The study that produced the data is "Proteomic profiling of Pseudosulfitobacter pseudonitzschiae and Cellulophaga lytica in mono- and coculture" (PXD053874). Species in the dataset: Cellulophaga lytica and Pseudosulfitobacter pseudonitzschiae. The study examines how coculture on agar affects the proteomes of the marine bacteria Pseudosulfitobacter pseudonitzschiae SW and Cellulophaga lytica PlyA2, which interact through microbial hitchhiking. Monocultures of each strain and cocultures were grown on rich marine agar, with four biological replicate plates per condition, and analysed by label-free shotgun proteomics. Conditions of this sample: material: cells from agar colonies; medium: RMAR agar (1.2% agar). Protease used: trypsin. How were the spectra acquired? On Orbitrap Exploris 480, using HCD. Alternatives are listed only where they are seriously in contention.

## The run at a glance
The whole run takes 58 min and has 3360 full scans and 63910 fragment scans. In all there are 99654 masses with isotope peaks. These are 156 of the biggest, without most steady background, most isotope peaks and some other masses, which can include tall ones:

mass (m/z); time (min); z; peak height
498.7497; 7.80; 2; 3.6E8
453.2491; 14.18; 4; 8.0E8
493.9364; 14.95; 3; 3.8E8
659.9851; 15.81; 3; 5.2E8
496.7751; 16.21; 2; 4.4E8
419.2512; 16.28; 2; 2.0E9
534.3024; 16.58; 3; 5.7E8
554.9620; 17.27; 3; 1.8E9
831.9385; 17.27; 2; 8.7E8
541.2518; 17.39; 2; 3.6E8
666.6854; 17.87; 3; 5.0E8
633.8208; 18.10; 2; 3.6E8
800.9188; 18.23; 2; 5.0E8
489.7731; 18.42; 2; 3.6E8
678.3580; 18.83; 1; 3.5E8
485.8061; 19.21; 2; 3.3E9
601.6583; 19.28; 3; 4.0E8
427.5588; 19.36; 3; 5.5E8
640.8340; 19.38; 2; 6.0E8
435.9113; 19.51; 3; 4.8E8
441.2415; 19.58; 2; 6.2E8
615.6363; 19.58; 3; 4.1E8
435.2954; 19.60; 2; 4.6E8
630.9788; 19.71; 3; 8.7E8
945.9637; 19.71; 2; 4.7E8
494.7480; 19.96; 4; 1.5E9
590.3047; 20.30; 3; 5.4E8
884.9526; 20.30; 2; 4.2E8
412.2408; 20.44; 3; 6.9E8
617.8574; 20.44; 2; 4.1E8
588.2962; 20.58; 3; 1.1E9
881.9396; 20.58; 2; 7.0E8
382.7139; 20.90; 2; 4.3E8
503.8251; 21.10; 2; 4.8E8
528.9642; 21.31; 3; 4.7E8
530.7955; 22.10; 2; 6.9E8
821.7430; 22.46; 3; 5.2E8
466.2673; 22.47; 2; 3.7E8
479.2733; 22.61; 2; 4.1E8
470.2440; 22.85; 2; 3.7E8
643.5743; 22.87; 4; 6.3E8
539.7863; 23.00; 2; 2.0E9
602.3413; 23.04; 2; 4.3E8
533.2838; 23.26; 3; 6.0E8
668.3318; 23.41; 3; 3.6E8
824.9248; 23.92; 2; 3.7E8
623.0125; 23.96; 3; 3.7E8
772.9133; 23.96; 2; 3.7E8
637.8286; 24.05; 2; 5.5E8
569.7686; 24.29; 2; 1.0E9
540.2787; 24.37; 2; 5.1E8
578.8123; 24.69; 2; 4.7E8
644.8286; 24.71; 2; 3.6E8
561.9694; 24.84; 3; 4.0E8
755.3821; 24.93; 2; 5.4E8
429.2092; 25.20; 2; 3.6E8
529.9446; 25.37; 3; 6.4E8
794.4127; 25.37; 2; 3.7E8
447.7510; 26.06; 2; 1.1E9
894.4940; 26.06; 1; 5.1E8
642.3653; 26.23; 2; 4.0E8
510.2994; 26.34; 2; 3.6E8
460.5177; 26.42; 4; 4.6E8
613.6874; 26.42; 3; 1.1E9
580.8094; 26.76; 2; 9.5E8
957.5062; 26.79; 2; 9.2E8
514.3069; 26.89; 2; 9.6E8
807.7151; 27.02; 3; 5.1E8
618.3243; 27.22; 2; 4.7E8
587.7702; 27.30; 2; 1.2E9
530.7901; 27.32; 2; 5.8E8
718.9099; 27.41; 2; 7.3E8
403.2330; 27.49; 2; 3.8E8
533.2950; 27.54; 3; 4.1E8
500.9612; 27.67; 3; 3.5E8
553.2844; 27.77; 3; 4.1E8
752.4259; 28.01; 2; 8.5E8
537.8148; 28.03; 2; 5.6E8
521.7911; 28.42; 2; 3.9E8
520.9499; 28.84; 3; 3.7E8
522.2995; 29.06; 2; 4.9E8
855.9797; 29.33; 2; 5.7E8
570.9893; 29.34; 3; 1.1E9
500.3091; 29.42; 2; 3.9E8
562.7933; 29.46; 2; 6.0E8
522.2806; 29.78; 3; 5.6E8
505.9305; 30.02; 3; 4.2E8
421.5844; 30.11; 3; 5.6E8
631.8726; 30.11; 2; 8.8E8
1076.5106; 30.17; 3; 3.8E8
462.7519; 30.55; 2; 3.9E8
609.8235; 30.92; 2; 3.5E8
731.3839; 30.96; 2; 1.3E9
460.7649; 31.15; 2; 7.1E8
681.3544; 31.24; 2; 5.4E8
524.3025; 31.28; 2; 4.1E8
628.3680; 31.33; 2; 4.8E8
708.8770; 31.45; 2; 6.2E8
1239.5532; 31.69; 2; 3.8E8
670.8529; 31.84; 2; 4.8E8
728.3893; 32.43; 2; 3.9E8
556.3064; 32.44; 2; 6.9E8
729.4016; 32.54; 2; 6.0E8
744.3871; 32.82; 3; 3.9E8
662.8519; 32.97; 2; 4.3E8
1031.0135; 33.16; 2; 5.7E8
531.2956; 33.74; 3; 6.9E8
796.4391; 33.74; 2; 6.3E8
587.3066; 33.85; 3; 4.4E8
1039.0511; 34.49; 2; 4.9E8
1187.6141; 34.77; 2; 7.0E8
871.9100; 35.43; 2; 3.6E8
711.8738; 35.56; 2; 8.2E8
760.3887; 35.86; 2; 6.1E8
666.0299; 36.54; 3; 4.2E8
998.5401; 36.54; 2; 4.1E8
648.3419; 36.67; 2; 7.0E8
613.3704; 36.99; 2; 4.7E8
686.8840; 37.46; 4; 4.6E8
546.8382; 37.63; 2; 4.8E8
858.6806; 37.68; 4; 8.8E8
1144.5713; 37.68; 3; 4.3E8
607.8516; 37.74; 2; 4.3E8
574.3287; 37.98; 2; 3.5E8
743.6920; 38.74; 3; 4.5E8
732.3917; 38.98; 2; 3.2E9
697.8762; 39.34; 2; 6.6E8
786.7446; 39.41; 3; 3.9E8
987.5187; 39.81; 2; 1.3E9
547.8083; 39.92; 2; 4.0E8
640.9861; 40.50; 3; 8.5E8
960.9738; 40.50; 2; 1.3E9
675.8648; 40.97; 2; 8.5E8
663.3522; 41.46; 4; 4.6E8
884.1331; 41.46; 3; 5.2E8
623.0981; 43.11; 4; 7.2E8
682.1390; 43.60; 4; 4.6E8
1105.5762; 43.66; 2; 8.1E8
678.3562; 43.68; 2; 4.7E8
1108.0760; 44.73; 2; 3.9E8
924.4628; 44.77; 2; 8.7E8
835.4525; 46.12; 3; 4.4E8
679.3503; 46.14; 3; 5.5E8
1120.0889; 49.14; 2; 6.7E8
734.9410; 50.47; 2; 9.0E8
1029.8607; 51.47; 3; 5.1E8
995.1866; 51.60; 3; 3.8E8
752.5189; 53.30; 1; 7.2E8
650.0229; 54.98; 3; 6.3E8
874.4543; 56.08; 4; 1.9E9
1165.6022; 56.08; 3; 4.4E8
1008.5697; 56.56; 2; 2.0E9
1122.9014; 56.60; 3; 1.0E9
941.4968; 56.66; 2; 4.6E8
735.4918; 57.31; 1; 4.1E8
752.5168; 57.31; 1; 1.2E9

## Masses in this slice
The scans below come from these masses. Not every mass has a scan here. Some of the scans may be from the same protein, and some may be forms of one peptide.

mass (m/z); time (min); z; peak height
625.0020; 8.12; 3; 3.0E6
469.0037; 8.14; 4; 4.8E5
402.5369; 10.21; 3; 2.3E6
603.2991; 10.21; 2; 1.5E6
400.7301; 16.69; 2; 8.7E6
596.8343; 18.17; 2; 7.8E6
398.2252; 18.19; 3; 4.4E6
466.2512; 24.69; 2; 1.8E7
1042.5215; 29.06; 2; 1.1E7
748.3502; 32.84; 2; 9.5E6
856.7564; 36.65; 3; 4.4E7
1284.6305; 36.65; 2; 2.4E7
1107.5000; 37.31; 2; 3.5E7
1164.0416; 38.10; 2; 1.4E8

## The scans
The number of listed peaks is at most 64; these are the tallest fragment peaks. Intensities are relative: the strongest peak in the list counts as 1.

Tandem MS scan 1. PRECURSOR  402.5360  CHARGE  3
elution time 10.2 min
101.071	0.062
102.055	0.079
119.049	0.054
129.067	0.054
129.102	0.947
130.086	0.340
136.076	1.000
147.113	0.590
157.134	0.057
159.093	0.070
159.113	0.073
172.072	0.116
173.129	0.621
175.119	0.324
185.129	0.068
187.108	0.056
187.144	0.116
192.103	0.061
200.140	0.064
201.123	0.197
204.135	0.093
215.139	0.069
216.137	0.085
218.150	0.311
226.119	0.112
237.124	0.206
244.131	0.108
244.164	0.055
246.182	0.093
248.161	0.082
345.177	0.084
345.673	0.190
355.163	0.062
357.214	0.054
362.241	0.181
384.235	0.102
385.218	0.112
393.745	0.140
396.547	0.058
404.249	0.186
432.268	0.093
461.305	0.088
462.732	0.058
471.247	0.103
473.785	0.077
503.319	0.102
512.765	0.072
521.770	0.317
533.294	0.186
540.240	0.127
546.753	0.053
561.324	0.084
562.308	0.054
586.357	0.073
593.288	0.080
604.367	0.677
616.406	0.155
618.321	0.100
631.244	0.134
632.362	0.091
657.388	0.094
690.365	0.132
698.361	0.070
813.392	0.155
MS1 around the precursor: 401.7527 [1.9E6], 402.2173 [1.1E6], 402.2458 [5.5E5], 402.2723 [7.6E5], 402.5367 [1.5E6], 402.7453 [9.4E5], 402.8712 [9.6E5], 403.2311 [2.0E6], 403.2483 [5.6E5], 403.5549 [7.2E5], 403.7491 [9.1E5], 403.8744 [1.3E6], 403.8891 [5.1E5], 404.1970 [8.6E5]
Explained peaks: 147.11 is y1 +K, 246.18 is y2 +V, 432.27 is y3 +W, 698.36 is y5 +HE, 813.39 is y6 +D, 471.25 is y7++ +K, 521.77 is y8++ +T, 129.10 is y1-H2O, 130.09 is y1-NH3, 462.73 is y7-NH3++, 512.77 is y8-H2O++, 237.12 is a2, 345.18 is int(TKD), 102.06 is E immonium, 136.08 is Y immonium, 159.09 is W immonium
Candidates, best first:
* YTKDHEWVK | 99%
Source protein: Glycine cleavage system H protein (gcvH, F0RCK4)

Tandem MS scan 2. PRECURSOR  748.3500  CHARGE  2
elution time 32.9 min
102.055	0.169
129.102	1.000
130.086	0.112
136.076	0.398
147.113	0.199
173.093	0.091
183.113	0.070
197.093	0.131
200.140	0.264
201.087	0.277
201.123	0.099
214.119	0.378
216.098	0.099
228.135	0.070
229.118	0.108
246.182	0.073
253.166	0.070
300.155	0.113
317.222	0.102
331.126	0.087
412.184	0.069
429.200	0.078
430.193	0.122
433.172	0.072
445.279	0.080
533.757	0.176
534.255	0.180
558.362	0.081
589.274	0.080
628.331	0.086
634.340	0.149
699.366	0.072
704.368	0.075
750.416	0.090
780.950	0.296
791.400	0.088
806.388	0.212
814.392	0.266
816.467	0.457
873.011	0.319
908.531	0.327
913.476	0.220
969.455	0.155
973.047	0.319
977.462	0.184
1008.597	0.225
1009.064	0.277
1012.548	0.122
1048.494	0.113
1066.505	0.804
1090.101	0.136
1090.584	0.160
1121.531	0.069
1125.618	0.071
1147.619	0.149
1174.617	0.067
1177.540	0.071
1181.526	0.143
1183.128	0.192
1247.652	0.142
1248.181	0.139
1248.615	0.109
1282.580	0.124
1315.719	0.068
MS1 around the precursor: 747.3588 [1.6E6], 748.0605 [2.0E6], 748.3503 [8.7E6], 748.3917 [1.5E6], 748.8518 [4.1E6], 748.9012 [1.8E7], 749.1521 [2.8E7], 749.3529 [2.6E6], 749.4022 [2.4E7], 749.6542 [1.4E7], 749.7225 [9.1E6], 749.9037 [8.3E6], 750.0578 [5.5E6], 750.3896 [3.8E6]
Explained peaks: 147.11 is y1 +K, 634.34 is y5, 806.39 is y7 +GD, 969.46 is y8 +Y, 1066.51 is y9 +P, 533.76 is y9++, 1181.53 is y10 +D, 1282.58 is y11 +T, 214.12 is b2 +VN, 430.19 is b4 +TD, 129.10 is y1-H2O, 130.09 is y1-NH3, 1048.49 is y9-H2O, 197.09 is b2-NH3, 412.18 is b4-H2O, 331.13 is int(NTD), 433.17 is int(DPYG), 136.08 is Y immonium, 534.26 is y9++ iso1
Candidates, best first:
* VNTDPYGDGWMIK | 99%
Source protein: Glycine cleavage system H protein (gcvH, F0RCK4)

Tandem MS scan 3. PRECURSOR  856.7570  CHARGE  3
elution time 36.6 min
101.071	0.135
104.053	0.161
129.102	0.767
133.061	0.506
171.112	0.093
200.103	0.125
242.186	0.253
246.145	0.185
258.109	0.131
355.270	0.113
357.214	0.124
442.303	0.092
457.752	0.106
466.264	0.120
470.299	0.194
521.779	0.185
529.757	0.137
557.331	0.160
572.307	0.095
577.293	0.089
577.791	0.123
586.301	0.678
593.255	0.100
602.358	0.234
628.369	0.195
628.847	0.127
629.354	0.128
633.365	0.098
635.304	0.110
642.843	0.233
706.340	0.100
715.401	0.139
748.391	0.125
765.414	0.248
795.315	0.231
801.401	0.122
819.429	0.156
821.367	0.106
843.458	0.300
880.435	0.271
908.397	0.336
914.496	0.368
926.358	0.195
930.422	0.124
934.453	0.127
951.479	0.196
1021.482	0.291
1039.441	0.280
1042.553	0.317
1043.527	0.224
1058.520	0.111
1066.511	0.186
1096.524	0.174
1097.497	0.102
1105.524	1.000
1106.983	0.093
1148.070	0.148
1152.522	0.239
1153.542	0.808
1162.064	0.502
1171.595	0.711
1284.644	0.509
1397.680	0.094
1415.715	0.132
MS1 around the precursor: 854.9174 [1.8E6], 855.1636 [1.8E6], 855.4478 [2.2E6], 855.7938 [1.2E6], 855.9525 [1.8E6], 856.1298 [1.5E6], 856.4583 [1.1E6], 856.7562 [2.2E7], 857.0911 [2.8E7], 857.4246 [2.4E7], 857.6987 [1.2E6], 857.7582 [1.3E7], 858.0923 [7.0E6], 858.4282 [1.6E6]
Explained peaks: 133.06 is y2 +GG, 246.15 is y3 +I, 602.36 is y6 +KDL, 765.41 is y7 +Y, 880.44 is y8 +D, 951.48 is y9 +A, 1066.51 is y10 +D, 1153.54 is y11 +S, 1397.68 is y13 +LM, 242.19 is b2 +IK, 355.27 is b3 +I, 442.30 is b4 +S, 557.33 is b5 +D, 628.37 is b6 +A, 715.40 is b7 +S, 843.46 is b8 +Q, 914.50 is b9 +A, 457.75 is b9++, 1042.55 is b10 +Q, 521.78 is b10++, 1171.60 is b11 +E, 586.30 is b11++, 642.84 is b12++ +L, 1415.72 is b13 +M, 1105.52 is b20++, 1162.06 is b21++ +L, 748.39 is y7-NH3, 934.45 is y9-NH3, 577.29 is b11-H2O++, 577.79 is b11-NH3++, 1096.52 is b20-H2O++, 171.11 is int(IG), 200.10 is int(QA), 258.11 is int(QE), 357.21 is int(KDL), 470.30 is int(KDLI), 101.07 is Q immonium, 104.05 is M immonium
Candidates, best first:
* IKISDASQAQELMSDADYKDLIGG | 99%
Source protein: Glycine cleavage system H protein (gcvH, F0RCK4)

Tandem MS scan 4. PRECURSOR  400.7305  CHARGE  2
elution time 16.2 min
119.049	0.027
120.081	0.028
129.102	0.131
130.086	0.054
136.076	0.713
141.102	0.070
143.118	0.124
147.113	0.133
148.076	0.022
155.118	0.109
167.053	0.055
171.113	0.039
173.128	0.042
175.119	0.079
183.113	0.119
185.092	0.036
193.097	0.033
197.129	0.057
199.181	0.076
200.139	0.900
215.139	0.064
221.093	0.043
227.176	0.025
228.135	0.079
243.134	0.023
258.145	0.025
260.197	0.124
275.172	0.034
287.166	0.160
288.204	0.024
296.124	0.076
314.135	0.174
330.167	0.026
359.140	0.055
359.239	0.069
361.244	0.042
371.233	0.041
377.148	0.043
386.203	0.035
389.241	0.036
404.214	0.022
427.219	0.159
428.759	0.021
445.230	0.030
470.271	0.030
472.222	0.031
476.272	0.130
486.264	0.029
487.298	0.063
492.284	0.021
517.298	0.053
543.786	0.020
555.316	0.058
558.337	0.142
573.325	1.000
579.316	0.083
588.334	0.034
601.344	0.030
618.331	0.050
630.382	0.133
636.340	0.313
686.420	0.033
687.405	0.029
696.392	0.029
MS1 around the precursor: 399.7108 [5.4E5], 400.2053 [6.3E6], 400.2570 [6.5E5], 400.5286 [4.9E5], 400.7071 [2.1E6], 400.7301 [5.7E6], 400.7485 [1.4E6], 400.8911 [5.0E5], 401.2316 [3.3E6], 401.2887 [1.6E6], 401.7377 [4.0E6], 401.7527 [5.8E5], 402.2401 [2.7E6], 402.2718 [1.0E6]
Explained peaks: 147.11 is y1 +K, 260.20 is y2 +L, 389.24 is y3 +E, 476.27 is y4 +S, 573.33 is y5 +P, 287.17 is y5++, 228.14 is b2 +NI, 129.10 is y1-H2O, 130.09 is y1-NH3, 371.23 is y3-H2O, 555.32 is y5-H2O, 636.34 is b6-H2O, 200.14 is a2, 185.09 is int(PS), 215.14 is int(EL-CO), 243.13 is int(EL), 296.12 is int(PSE-H2O), 314.14 is int(PSE), 330.17 is int(SEL), 427.22 is int(IPSE)
Candidates, best first:
* NIPSELK | 99%
Source protein: Glycine cleavage system H protein (gcvH, F0RCK4)

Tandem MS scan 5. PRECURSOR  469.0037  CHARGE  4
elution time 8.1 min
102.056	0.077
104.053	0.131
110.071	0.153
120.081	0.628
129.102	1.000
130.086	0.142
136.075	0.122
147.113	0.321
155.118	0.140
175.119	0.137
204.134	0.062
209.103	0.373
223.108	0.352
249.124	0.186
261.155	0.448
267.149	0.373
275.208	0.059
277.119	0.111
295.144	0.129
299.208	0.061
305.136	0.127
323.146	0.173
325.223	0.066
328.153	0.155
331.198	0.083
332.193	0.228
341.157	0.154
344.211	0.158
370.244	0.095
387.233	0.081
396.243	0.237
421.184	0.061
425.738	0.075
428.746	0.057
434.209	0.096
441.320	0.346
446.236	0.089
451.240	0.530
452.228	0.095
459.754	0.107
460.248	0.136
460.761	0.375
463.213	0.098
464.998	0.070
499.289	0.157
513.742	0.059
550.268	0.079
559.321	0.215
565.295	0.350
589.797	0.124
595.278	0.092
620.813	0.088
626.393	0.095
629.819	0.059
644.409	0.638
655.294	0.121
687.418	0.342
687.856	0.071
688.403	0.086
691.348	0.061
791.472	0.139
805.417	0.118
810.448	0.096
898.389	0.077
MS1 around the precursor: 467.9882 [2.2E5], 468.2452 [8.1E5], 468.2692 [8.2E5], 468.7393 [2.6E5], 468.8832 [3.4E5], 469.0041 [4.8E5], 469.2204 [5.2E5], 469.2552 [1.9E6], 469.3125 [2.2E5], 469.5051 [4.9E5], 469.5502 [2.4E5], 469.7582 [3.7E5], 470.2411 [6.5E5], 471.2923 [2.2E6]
Explained peaks: 147.11 is y1 +K, 550.27 is y4 +EHH, 589.80 is y10++, 687.86 is y12++ +PV, 499.29 is b5, 129.10 is y1-H2O, 130.09 is y1-NH3, 267.15 is y2-NH3, 460.76 is b9-H2O++, 102.06 is E immonium, 110.07 is H immonium
Candidates, best first:
* KGEIAPVKDSVAQEHHK | 90%
Source protein: Heme chaperone HemW (Celly_1813, F0RC02)

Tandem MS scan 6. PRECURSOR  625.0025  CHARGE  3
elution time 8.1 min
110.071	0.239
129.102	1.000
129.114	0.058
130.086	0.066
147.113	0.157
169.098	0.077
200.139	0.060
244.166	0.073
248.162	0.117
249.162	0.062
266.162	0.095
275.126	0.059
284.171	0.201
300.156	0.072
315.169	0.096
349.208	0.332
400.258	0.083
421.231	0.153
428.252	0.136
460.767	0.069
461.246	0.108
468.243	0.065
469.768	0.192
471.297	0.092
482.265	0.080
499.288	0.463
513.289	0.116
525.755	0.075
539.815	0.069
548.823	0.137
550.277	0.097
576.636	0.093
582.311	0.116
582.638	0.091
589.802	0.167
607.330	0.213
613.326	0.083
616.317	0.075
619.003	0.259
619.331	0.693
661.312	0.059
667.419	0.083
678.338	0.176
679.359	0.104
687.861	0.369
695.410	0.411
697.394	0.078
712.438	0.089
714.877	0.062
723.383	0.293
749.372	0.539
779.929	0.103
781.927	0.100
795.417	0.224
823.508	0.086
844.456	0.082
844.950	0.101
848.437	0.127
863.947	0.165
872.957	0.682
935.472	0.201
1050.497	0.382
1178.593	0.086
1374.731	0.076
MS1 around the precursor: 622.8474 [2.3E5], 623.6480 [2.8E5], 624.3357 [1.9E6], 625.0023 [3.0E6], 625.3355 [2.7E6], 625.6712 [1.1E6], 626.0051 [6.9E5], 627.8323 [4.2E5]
The same neutral mass as scan 5, in a different charge state and at about the same time. The peaks in common include scan 5's b5, y1, y4, y10++ and y12++.
Explained peaks: 147.11 is y1 +K, 284.17 is y2 +H, 421.23 is y3 +H, 550.28 is y4 +E, 678.34 is y5 +Q, 749.37 is y6 +A, 848.44 is y7 +V, 935.47 is y8 +S, 468.24 is y8++, 1050.50 is y9 +D, 525.76 is y9++, 1178.59 is y10 +K, 589.80 is y10++, 1374.73 is y12 +PV, 687.86 is y12++, 723.38 is y13++ +A, 779.93 is y14++ +I, 844.46 is y15++ +E, 872.96 is y16++ +G, 582.31 is y16+++, 315.17 is b3 +KGE, 428.25 is b4 +I, 499.29 is b5 +A, 695.41 is b7 +PV, 823.51 is b8 +K, 469.77 is b9++ +D, 513.29 is b10++ +S, 795.42 is b15++, 863.95 is b16++ +H, 129.10 is y1-H2O, 130.09 is y1-NH3, 266.16 is y2-H2O, 661.31 is y5-NH3, 679.36 is y12-NH3++, 714.88 is y13-NH3++, 169.10 is b2-NH3, 482.27 is b5-NH3, 460.77 is b9-H2O++, 400.26 is a4, 471.30 is a5, 667.42 is a7, 619.00 is p-H2O+++, 619.33 is p-NH3+++, 275.13 is int(HH), 300.16 is int(GEI), 110.07 is H immonium, 844.95 is y15++ iso1
Candidates, best first:
* KGEIAPVKDSVAQEHHK | 99%
Source protein: Heme chaperone HemW (Celly_1813, F0RC02)

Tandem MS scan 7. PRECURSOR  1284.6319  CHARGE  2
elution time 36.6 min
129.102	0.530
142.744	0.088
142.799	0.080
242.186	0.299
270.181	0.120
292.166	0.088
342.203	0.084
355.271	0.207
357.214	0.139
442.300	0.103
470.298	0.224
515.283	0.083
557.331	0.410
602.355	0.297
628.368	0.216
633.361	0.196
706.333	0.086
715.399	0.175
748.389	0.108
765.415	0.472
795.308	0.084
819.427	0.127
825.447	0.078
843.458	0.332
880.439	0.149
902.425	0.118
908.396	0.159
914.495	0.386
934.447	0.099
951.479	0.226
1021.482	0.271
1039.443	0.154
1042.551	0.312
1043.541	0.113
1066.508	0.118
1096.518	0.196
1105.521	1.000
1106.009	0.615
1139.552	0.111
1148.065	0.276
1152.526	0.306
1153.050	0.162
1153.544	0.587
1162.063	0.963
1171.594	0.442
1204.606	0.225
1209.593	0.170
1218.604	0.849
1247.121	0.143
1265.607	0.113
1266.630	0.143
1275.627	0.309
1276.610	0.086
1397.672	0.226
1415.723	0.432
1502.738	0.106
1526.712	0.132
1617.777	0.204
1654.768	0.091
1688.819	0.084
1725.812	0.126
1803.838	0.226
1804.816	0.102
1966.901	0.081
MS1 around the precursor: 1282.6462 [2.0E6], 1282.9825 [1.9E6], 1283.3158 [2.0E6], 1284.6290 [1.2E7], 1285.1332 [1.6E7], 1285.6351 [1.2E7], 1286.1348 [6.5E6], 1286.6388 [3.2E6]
The same neutral mass as scan 3, in a different charge state and at about the same time. Recurring here: scan 3's b21++, y6, y7, y8, y9, y10, y11 and y13.
Explained peaks: 602.36 is y6, 765.42 is y7 +Y, 880.44 is y8 +D, 951.48 is y9 +A, 1066.51 is y10 +D, 1153.54 is y11 +S, 1397.67 is y13 +LM, 1526.71 is y14 +E, 1654.77 is y15 +Q, 1725.81 is y16 +A, 242.19 is b2 +IK, 355.27 is b3 +I, 442.30 is b4 +S, 557.33 is b5 +D, 628.37 is b6 +A, 715.40 is b7 +S, 843.46 is b8 +Q, 914.50 is b9 +A, 1042.55 is b10 +Q, 1171.59 is b11 +E, 1415.72 is b13 +LM, 1502.74 is b14 +S, 1617.78 is b15 +D, 1688.82 is b16 +A, 1803.84 is b17 +D, 902.43 is b17++, 1966.90 is b18 +Y, 1105.52 is b20++ +KD, 1162.06 is b21++ +L, 1218.60 is b22++ +I, 1247.12 is b23++ +G, 748.39 is y7-NH3, 934.45 is y9-NH3, 825.45 is b8-H2O, 1096.52 is b20-H2O++, 1153.05 is b21-H2O++, 1209.59 is b22-H2O++, 1275.63 is p-H2O++, 292.17 is int(YK), 342.20 is int(DLI), 357.21 is int(KDL), 470.30 is int(KDLI)
Candidates, best first:
* IKISDASQAQELMSDADYKDLIGG | 98%
Source protein: Glycine cleavage system H protein (gcvH, F0RCK4)

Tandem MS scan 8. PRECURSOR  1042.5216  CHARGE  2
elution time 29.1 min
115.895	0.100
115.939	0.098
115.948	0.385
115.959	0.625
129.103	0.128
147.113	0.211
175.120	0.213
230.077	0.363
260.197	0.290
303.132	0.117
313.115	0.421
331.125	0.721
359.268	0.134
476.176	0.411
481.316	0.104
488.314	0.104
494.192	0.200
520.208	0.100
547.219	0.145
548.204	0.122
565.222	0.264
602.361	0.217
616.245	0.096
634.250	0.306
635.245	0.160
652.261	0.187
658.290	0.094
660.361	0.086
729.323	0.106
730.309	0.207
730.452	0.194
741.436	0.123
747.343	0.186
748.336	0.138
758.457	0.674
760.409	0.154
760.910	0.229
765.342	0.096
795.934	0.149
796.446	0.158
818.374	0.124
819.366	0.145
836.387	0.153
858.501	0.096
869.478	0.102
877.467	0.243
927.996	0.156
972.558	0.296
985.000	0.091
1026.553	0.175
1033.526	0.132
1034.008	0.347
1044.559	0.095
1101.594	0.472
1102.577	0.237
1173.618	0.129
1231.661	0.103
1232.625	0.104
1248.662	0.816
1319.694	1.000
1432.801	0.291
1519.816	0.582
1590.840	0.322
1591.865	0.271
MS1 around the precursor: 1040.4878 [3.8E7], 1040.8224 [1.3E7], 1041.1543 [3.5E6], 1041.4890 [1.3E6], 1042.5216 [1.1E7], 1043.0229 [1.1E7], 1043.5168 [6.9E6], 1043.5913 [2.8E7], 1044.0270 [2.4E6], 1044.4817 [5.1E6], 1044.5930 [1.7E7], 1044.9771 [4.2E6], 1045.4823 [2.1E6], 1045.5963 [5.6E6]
Explained peaks: none
Candidates, best first: no reliable match

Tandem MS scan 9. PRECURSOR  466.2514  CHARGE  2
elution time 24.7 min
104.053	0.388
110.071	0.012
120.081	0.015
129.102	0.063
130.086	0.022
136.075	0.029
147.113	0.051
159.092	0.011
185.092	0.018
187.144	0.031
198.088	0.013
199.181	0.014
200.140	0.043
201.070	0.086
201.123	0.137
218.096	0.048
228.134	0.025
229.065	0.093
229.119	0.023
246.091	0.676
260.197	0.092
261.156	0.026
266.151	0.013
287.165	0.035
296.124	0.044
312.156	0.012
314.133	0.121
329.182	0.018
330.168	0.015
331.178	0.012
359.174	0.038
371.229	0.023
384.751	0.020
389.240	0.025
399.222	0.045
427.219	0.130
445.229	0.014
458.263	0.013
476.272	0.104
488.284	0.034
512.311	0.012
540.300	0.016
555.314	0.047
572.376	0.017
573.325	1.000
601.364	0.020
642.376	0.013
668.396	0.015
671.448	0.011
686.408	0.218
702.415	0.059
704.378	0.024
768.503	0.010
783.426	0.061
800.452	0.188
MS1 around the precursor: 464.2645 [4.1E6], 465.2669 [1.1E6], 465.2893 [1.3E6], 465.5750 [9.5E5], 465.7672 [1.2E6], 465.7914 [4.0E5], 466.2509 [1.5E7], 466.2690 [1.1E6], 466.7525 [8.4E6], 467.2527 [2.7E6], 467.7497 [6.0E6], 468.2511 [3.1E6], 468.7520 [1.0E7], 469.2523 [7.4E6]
Compared with scan 4, this peptide measures about 131.04 Da heavier. Recurring here: that scan's y1, y2, y3, y4, y5 and y5++. Moved by the same mass: scan 4's b2 to 359.17 (b3 here).
Explained peaks: 147.11 is y1 +K, 260.20 is y2 +L, 389.24 is y3 +E, 476.27 is y4 +S, 573.33 is y5 +P, 287.17 is y5++, 686.41 is y6 +I, 800.45 is y7 +N, 246.09 is b2 +MN, 359.17 is b3 +I, 129.10 is y1-H2O, 130.09 is y1-NH3, 371.23 is y3-H2O, 458.26 is y4-H2O, 555.31 is y5-H2O, 668.40 is y6-H2O, 783.43 is y7-NH3, 229.07 is b2-NH3, 218.10 is a2, 331.18 is a3, 185.09 is int(PS), 200.14 is int(NI-CO), 228.13 is int(NI), 296.12 is int(PSE-H2O), 314.13 is int(PSE), 427.22 is int(IPSE), 104.05 is M immonium
Candidates, best first:
* MNIPSELK | 99%
Source protein: Glycine cleavage system H protein (gcvH, F0RCK4)
Probable co-eluting peptide: DLTININK, 2+, precursor 465.77. Ions: 229.12 is b2, 261.16 is y2, 330.17 is b3, 488.28 is y4, 601.36 is y5, 702.42 is y6

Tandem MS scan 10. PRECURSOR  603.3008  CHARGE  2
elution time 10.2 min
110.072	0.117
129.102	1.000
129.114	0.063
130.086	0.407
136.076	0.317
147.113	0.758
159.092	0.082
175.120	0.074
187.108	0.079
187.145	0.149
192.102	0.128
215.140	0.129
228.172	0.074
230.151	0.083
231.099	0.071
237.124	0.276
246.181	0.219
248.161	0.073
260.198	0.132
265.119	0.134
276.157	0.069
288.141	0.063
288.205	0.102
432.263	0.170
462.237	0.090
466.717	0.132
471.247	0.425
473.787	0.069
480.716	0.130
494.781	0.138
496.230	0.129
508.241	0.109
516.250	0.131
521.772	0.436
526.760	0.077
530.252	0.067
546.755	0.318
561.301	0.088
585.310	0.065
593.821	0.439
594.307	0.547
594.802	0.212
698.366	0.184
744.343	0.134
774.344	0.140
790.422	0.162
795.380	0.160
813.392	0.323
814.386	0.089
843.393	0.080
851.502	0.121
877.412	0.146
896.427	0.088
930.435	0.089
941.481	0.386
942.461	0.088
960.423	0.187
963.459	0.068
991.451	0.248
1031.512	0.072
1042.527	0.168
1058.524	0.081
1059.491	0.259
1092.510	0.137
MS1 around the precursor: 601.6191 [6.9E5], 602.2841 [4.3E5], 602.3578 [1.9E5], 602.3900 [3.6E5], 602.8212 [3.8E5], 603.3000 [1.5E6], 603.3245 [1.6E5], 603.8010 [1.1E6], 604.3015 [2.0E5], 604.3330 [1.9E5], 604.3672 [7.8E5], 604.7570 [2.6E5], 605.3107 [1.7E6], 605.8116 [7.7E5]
The same neutral mass as scan 1, at another charge and at about the same time. The peaks in common include that scan's y1, y2, y3, y5, y6, y7++ and y8++.
Explained peaks: 147.11 is y1 +K, 246.18 is y2 +V, 432.26 is y3 +W, 561.30 is y4 +E, 698.37 is y5 +H, 813.39 is y6 +D, 941.48 is y7 +K, 471.25 is y7++, 1042.53 is y8 +T, 521.77 is y8++, 265.12 is b2 +YT, 508.24 is b4 +KD, 774.34 is b6 +HE, 960.42 is b7 +W, 480.72 is b7++, 1059.49 is b8 +V, 530.25 is b8++, 129.10 is y1-H2O, 130.09 is y1-NH3, 228.17 is y2-H2O, 795.38 is y6-H2O, 462.24 is y7-H2O++, 237.12 is a2, 230.15 is int(TK), 110.07 is H immonium, 136.08 is Y immonium, 159.09 is W immonium
Candidates, best first:
* YTKDHEWVK | 99%
Source protein: Glycine cleavage system H protein (gcvH, F0RCK4)

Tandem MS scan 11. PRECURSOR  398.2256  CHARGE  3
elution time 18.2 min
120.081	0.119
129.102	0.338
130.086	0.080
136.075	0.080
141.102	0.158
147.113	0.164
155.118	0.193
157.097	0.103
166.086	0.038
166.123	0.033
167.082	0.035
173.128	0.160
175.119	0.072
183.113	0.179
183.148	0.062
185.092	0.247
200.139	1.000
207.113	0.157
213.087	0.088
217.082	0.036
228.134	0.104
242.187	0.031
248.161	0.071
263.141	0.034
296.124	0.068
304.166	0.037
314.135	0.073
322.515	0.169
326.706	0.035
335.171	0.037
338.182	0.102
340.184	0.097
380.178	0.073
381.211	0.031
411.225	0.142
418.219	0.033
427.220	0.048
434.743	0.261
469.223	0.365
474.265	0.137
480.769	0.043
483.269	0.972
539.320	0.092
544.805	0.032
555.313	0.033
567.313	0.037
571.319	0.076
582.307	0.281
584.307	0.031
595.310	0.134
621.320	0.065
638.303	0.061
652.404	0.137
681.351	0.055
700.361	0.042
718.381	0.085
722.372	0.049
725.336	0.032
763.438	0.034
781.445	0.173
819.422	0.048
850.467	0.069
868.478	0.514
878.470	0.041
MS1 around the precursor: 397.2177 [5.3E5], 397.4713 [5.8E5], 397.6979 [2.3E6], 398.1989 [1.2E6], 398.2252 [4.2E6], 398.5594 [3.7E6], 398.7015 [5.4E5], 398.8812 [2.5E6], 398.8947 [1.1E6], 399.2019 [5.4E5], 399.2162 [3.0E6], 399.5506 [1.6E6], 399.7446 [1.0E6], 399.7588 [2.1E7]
Against scan 4, this peptide measures about 392.21 Da heavier. The peaks in common include scan 4's b2 and y1. Shifted by that mass, divided by the ion's charge: scan 4's y2 to 652.40 (y5 here), y3 to 781.45 (y6 here), y4 to 868.48 (y7 here), y5++ to 483.27 (y8++ here).
Explained peaks: 147.11 is y1 +K, 248.16 is y2 +T, 411.23 is y3 +Y, 539.32 is y4 +K, 652.40 is y5 +L, 326.71 is y5++, 781.45 is y6 +E, 868.48 is y7 +S, 434.74 is y7++, 483.27 is y8++ +P, 322.52 is y8+++, 228.13 is b2 +NI, 129.10 is y1-H2O, 130.09 is y1-NH3, 763.44 is y6-H2O, 850.47 is y7-H2O, 474.27 is y8-H2O++, 200.14 is a2, 157.10 is int(PS-CO), 167.08 is int(PS-H2O), 185.09 is int(PS), 217.08 is int(SE), 242.19 is int(LK), 296.12 is int(PSE-H2O), 314.14 is int(PSE), 427.22 is int(IPSE), 555.31 is int(PSELK), 718.38 is int(PSELKY), 136.08 is Y immonium
Candidates, best first:
* NIPSELKYTK | 99%
Source protein: Glycine cleavage system H protein (gcvH, F0RCK4)

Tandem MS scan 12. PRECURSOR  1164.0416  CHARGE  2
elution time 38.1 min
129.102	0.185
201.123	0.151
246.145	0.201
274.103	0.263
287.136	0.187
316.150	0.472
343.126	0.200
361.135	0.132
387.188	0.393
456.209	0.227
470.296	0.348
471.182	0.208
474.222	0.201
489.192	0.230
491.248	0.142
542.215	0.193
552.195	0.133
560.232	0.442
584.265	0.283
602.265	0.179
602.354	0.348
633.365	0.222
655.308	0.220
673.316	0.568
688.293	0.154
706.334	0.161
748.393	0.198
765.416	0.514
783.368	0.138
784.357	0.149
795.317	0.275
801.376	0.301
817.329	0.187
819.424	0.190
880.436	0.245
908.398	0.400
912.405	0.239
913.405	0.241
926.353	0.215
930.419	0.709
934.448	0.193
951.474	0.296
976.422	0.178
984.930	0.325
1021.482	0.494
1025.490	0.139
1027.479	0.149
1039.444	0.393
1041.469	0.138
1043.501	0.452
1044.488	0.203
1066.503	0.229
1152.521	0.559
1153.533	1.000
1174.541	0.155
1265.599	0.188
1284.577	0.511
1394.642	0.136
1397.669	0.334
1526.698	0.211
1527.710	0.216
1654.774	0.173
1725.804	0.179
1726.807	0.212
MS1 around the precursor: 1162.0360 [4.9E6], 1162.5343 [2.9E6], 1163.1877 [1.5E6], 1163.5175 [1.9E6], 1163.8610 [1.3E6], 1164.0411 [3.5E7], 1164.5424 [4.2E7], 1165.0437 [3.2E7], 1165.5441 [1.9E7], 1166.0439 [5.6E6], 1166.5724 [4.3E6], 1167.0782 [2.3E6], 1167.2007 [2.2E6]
Relative to scan 3, this peptide measures about 241.18 Da lighter. Recurring here: scan 3's y3, y6, y7, y8, y9, y10, y11 and y13. Shifted by that mass: scan 3's b4 to 201.12 (b2 here), b5 to 316.15 (b3 here), b6 to 387.19 (b4 here), b7 to 474.22 (b5 here), b9 to 673.32 (b7 here).
Explained peaks: 246.15 is y3 +IGG, 602.35 is y6 +KDL, 765.42 is y7 +Y, 880.44 is y8 +D, 951.47 is y9 +A, 1066.50 is y10 +D, 1153.53 is y11 +S, 1284.58 is y12 +M, 1397.67 is y13 +L, 1526.70 is y14 +E, 1654.77 is y15 +Q, 1725.80 is y16 +A, 201.12 is b2 +IS, 316.15 is b3 +D, 387.19 is b4 +A, 474.22 is b5 +S, 673.32 is b7 +QA, 801.38 is b8 +Q, 930.42 is b9 +E, 1043.50 is b10 +L, 1174.54 is b11 +M, 984.93 is b18++, 1041.47 is b19++ +L, 748.39 is y7-NH3, 934.45 is y9-NH3, 456.21 is b5-H2O, 584.27 is b6-H2O, 655.31 is b7-H2O, 783.37 is b8-H2O, 784.36 is b8-NH3, 912.41 is b9-H2O, 1025.49 is b10-H2O, 976.42 is b18-NH3++, 274.10 is int(SDA), 287.14 is int(ASQ), 361.14 is int(SDAS), 470.30 is int(KDLI), 913.41 is b9-H2O iso1, 1527.71 is y14 iso1, 1726.81 is y16 iso1
Candidates, best first:
* ISDASQAQELMSDADYKDLIGG | 98%
Source protein: Glycine cleavage system H protein (gcvH, F0RCK4)

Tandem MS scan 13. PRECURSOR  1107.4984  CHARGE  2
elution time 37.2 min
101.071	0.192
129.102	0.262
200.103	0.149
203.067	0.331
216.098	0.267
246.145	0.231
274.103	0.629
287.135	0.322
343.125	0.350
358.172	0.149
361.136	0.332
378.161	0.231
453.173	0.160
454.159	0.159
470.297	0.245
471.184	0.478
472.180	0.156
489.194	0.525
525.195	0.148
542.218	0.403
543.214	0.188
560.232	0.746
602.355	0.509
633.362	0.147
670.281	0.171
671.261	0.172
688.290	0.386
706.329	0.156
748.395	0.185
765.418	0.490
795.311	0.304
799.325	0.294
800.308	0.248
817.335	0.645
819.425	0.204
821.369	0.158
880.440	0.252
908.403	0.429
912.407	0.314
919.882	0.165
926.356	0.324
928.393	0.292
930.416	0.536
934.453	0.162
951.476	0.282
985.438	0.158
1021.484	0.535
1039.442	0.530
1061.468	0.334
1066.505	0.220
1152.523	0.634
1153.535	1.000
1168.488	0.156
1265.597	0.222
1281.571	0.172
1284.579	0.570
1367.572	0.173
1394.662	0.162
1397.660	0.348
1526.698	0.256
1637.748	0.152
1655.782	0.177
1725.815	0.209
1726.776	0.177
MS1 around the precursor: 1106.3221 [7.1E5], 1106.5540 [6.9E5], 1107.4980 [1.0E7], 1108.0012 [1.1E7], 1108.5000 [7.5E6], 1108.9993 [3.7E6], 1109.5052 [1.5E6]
Compared with scan 12, this peptide measures about 113.09 Da lighter. The peaks in common include scan 12's y8, y9, y10, y11, y12, y13, y14 and y16. Moved by the same mass: scan 12's b3 to 203.07 (b2 here), b4 to 274.10 (b3 here), b5 to 361.14 (b4 here), b7 to 560.23 (b6 here), b8 to 688.29 (b7 here).
Explained peaks: 246.15 is y3 +IGG, 602.36 is y6 +KDL, 765.42 is y7 +Y, 880.44 is y8 +D, 951.48 is y9 +A, 1066.51 is y10 +D, 1153.54 is y11 +S, 1284.58 is y12 +M, 1397.66 is y13 +L, 1526.70 is y14 +E, 1725.82 is y16 +AQ, 203.07 is b2 +SD, 274.10 is b3 +A, 361.14 is b4 +S, 489.19 is b5 +Q, 560.23 is b6 +A, 688.29 is b7 +Q, 817.34 is b8 +E, 930.42 is b9 +L, 1061.47 is b10 +M, 928.39 is b17++, 748.40 is y7-NH3, 934.45 is y9-NH3, 1637.75 is y15-NH3, 343.13 is b4-H2O, 471.18 is b5-H2O, 542.22 is b6-H2O, 670.28 is b7-H2O, 671.26 is b7-NH3, 799.33 is b8-H2O, 800.31 is b8-NH3, 912.41 is b9-H2O, 919.88 is b17-NH3++, 200.10 is int(QA), 216.10 is int(SQ), 287.14 is int(ASQ), 358.17 is int(ASQA), 470.30 is int(KDLI), 101.07 is Q immonium
Candidates, best first:
* SDASQAQELMSDADYKDLIGG | 99%
Source protein: Glycine cleavage system H protein (gcvH, F0RCK4)

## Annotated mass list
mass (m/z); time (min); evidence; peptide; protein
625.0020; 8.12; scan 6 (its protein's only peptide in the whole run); KGEIAPVKDSVAQEHHK; Heme chaperone HemW (F0RC02) (rests on one peptide)
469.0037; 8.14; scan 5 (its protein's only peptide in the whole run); KGEIAPVKDSVAQEHHK; Heme chaperone HemW (F0RC02) (rests on one peptide)
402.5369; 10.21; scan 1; YTKDHEWVK; gcvH
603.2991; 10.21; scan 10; YTKDHEWVK; gcvH
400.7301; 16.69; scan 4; NIPSELK; gcvH
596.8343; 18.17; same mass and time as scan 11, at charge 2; NIPSELKYTK; gcvH
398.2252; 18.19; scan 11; NIPSELKYTK; gcvH
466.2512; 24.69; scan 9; MNIPSELK; gcvH
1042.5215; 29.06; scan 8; no label; -
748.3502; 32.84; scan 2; VNTDPYGDGWMIK; gcvH
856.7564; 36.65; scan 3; IKISDASQAQELMSDADYKDLIGG; gcvH
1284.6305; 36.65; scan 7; IKISDASQAQELMSDADYKDLIGG; gcvH
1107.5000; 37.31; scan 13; SDASQAQELMSDADYKDLIGG; gcvH
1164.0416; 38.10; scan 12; ISDASQAQELMSDADYKDLIGG; gcvH

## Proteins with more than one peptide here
- Scans 1, 2, 3, 4, 7, 9, 10, 11, 12 and 13: 8 peptides of Glycine cleavage system H protein (gcvH, F0RCK4). These scans cover residues 1-17 and 90-126 of its 126 residues.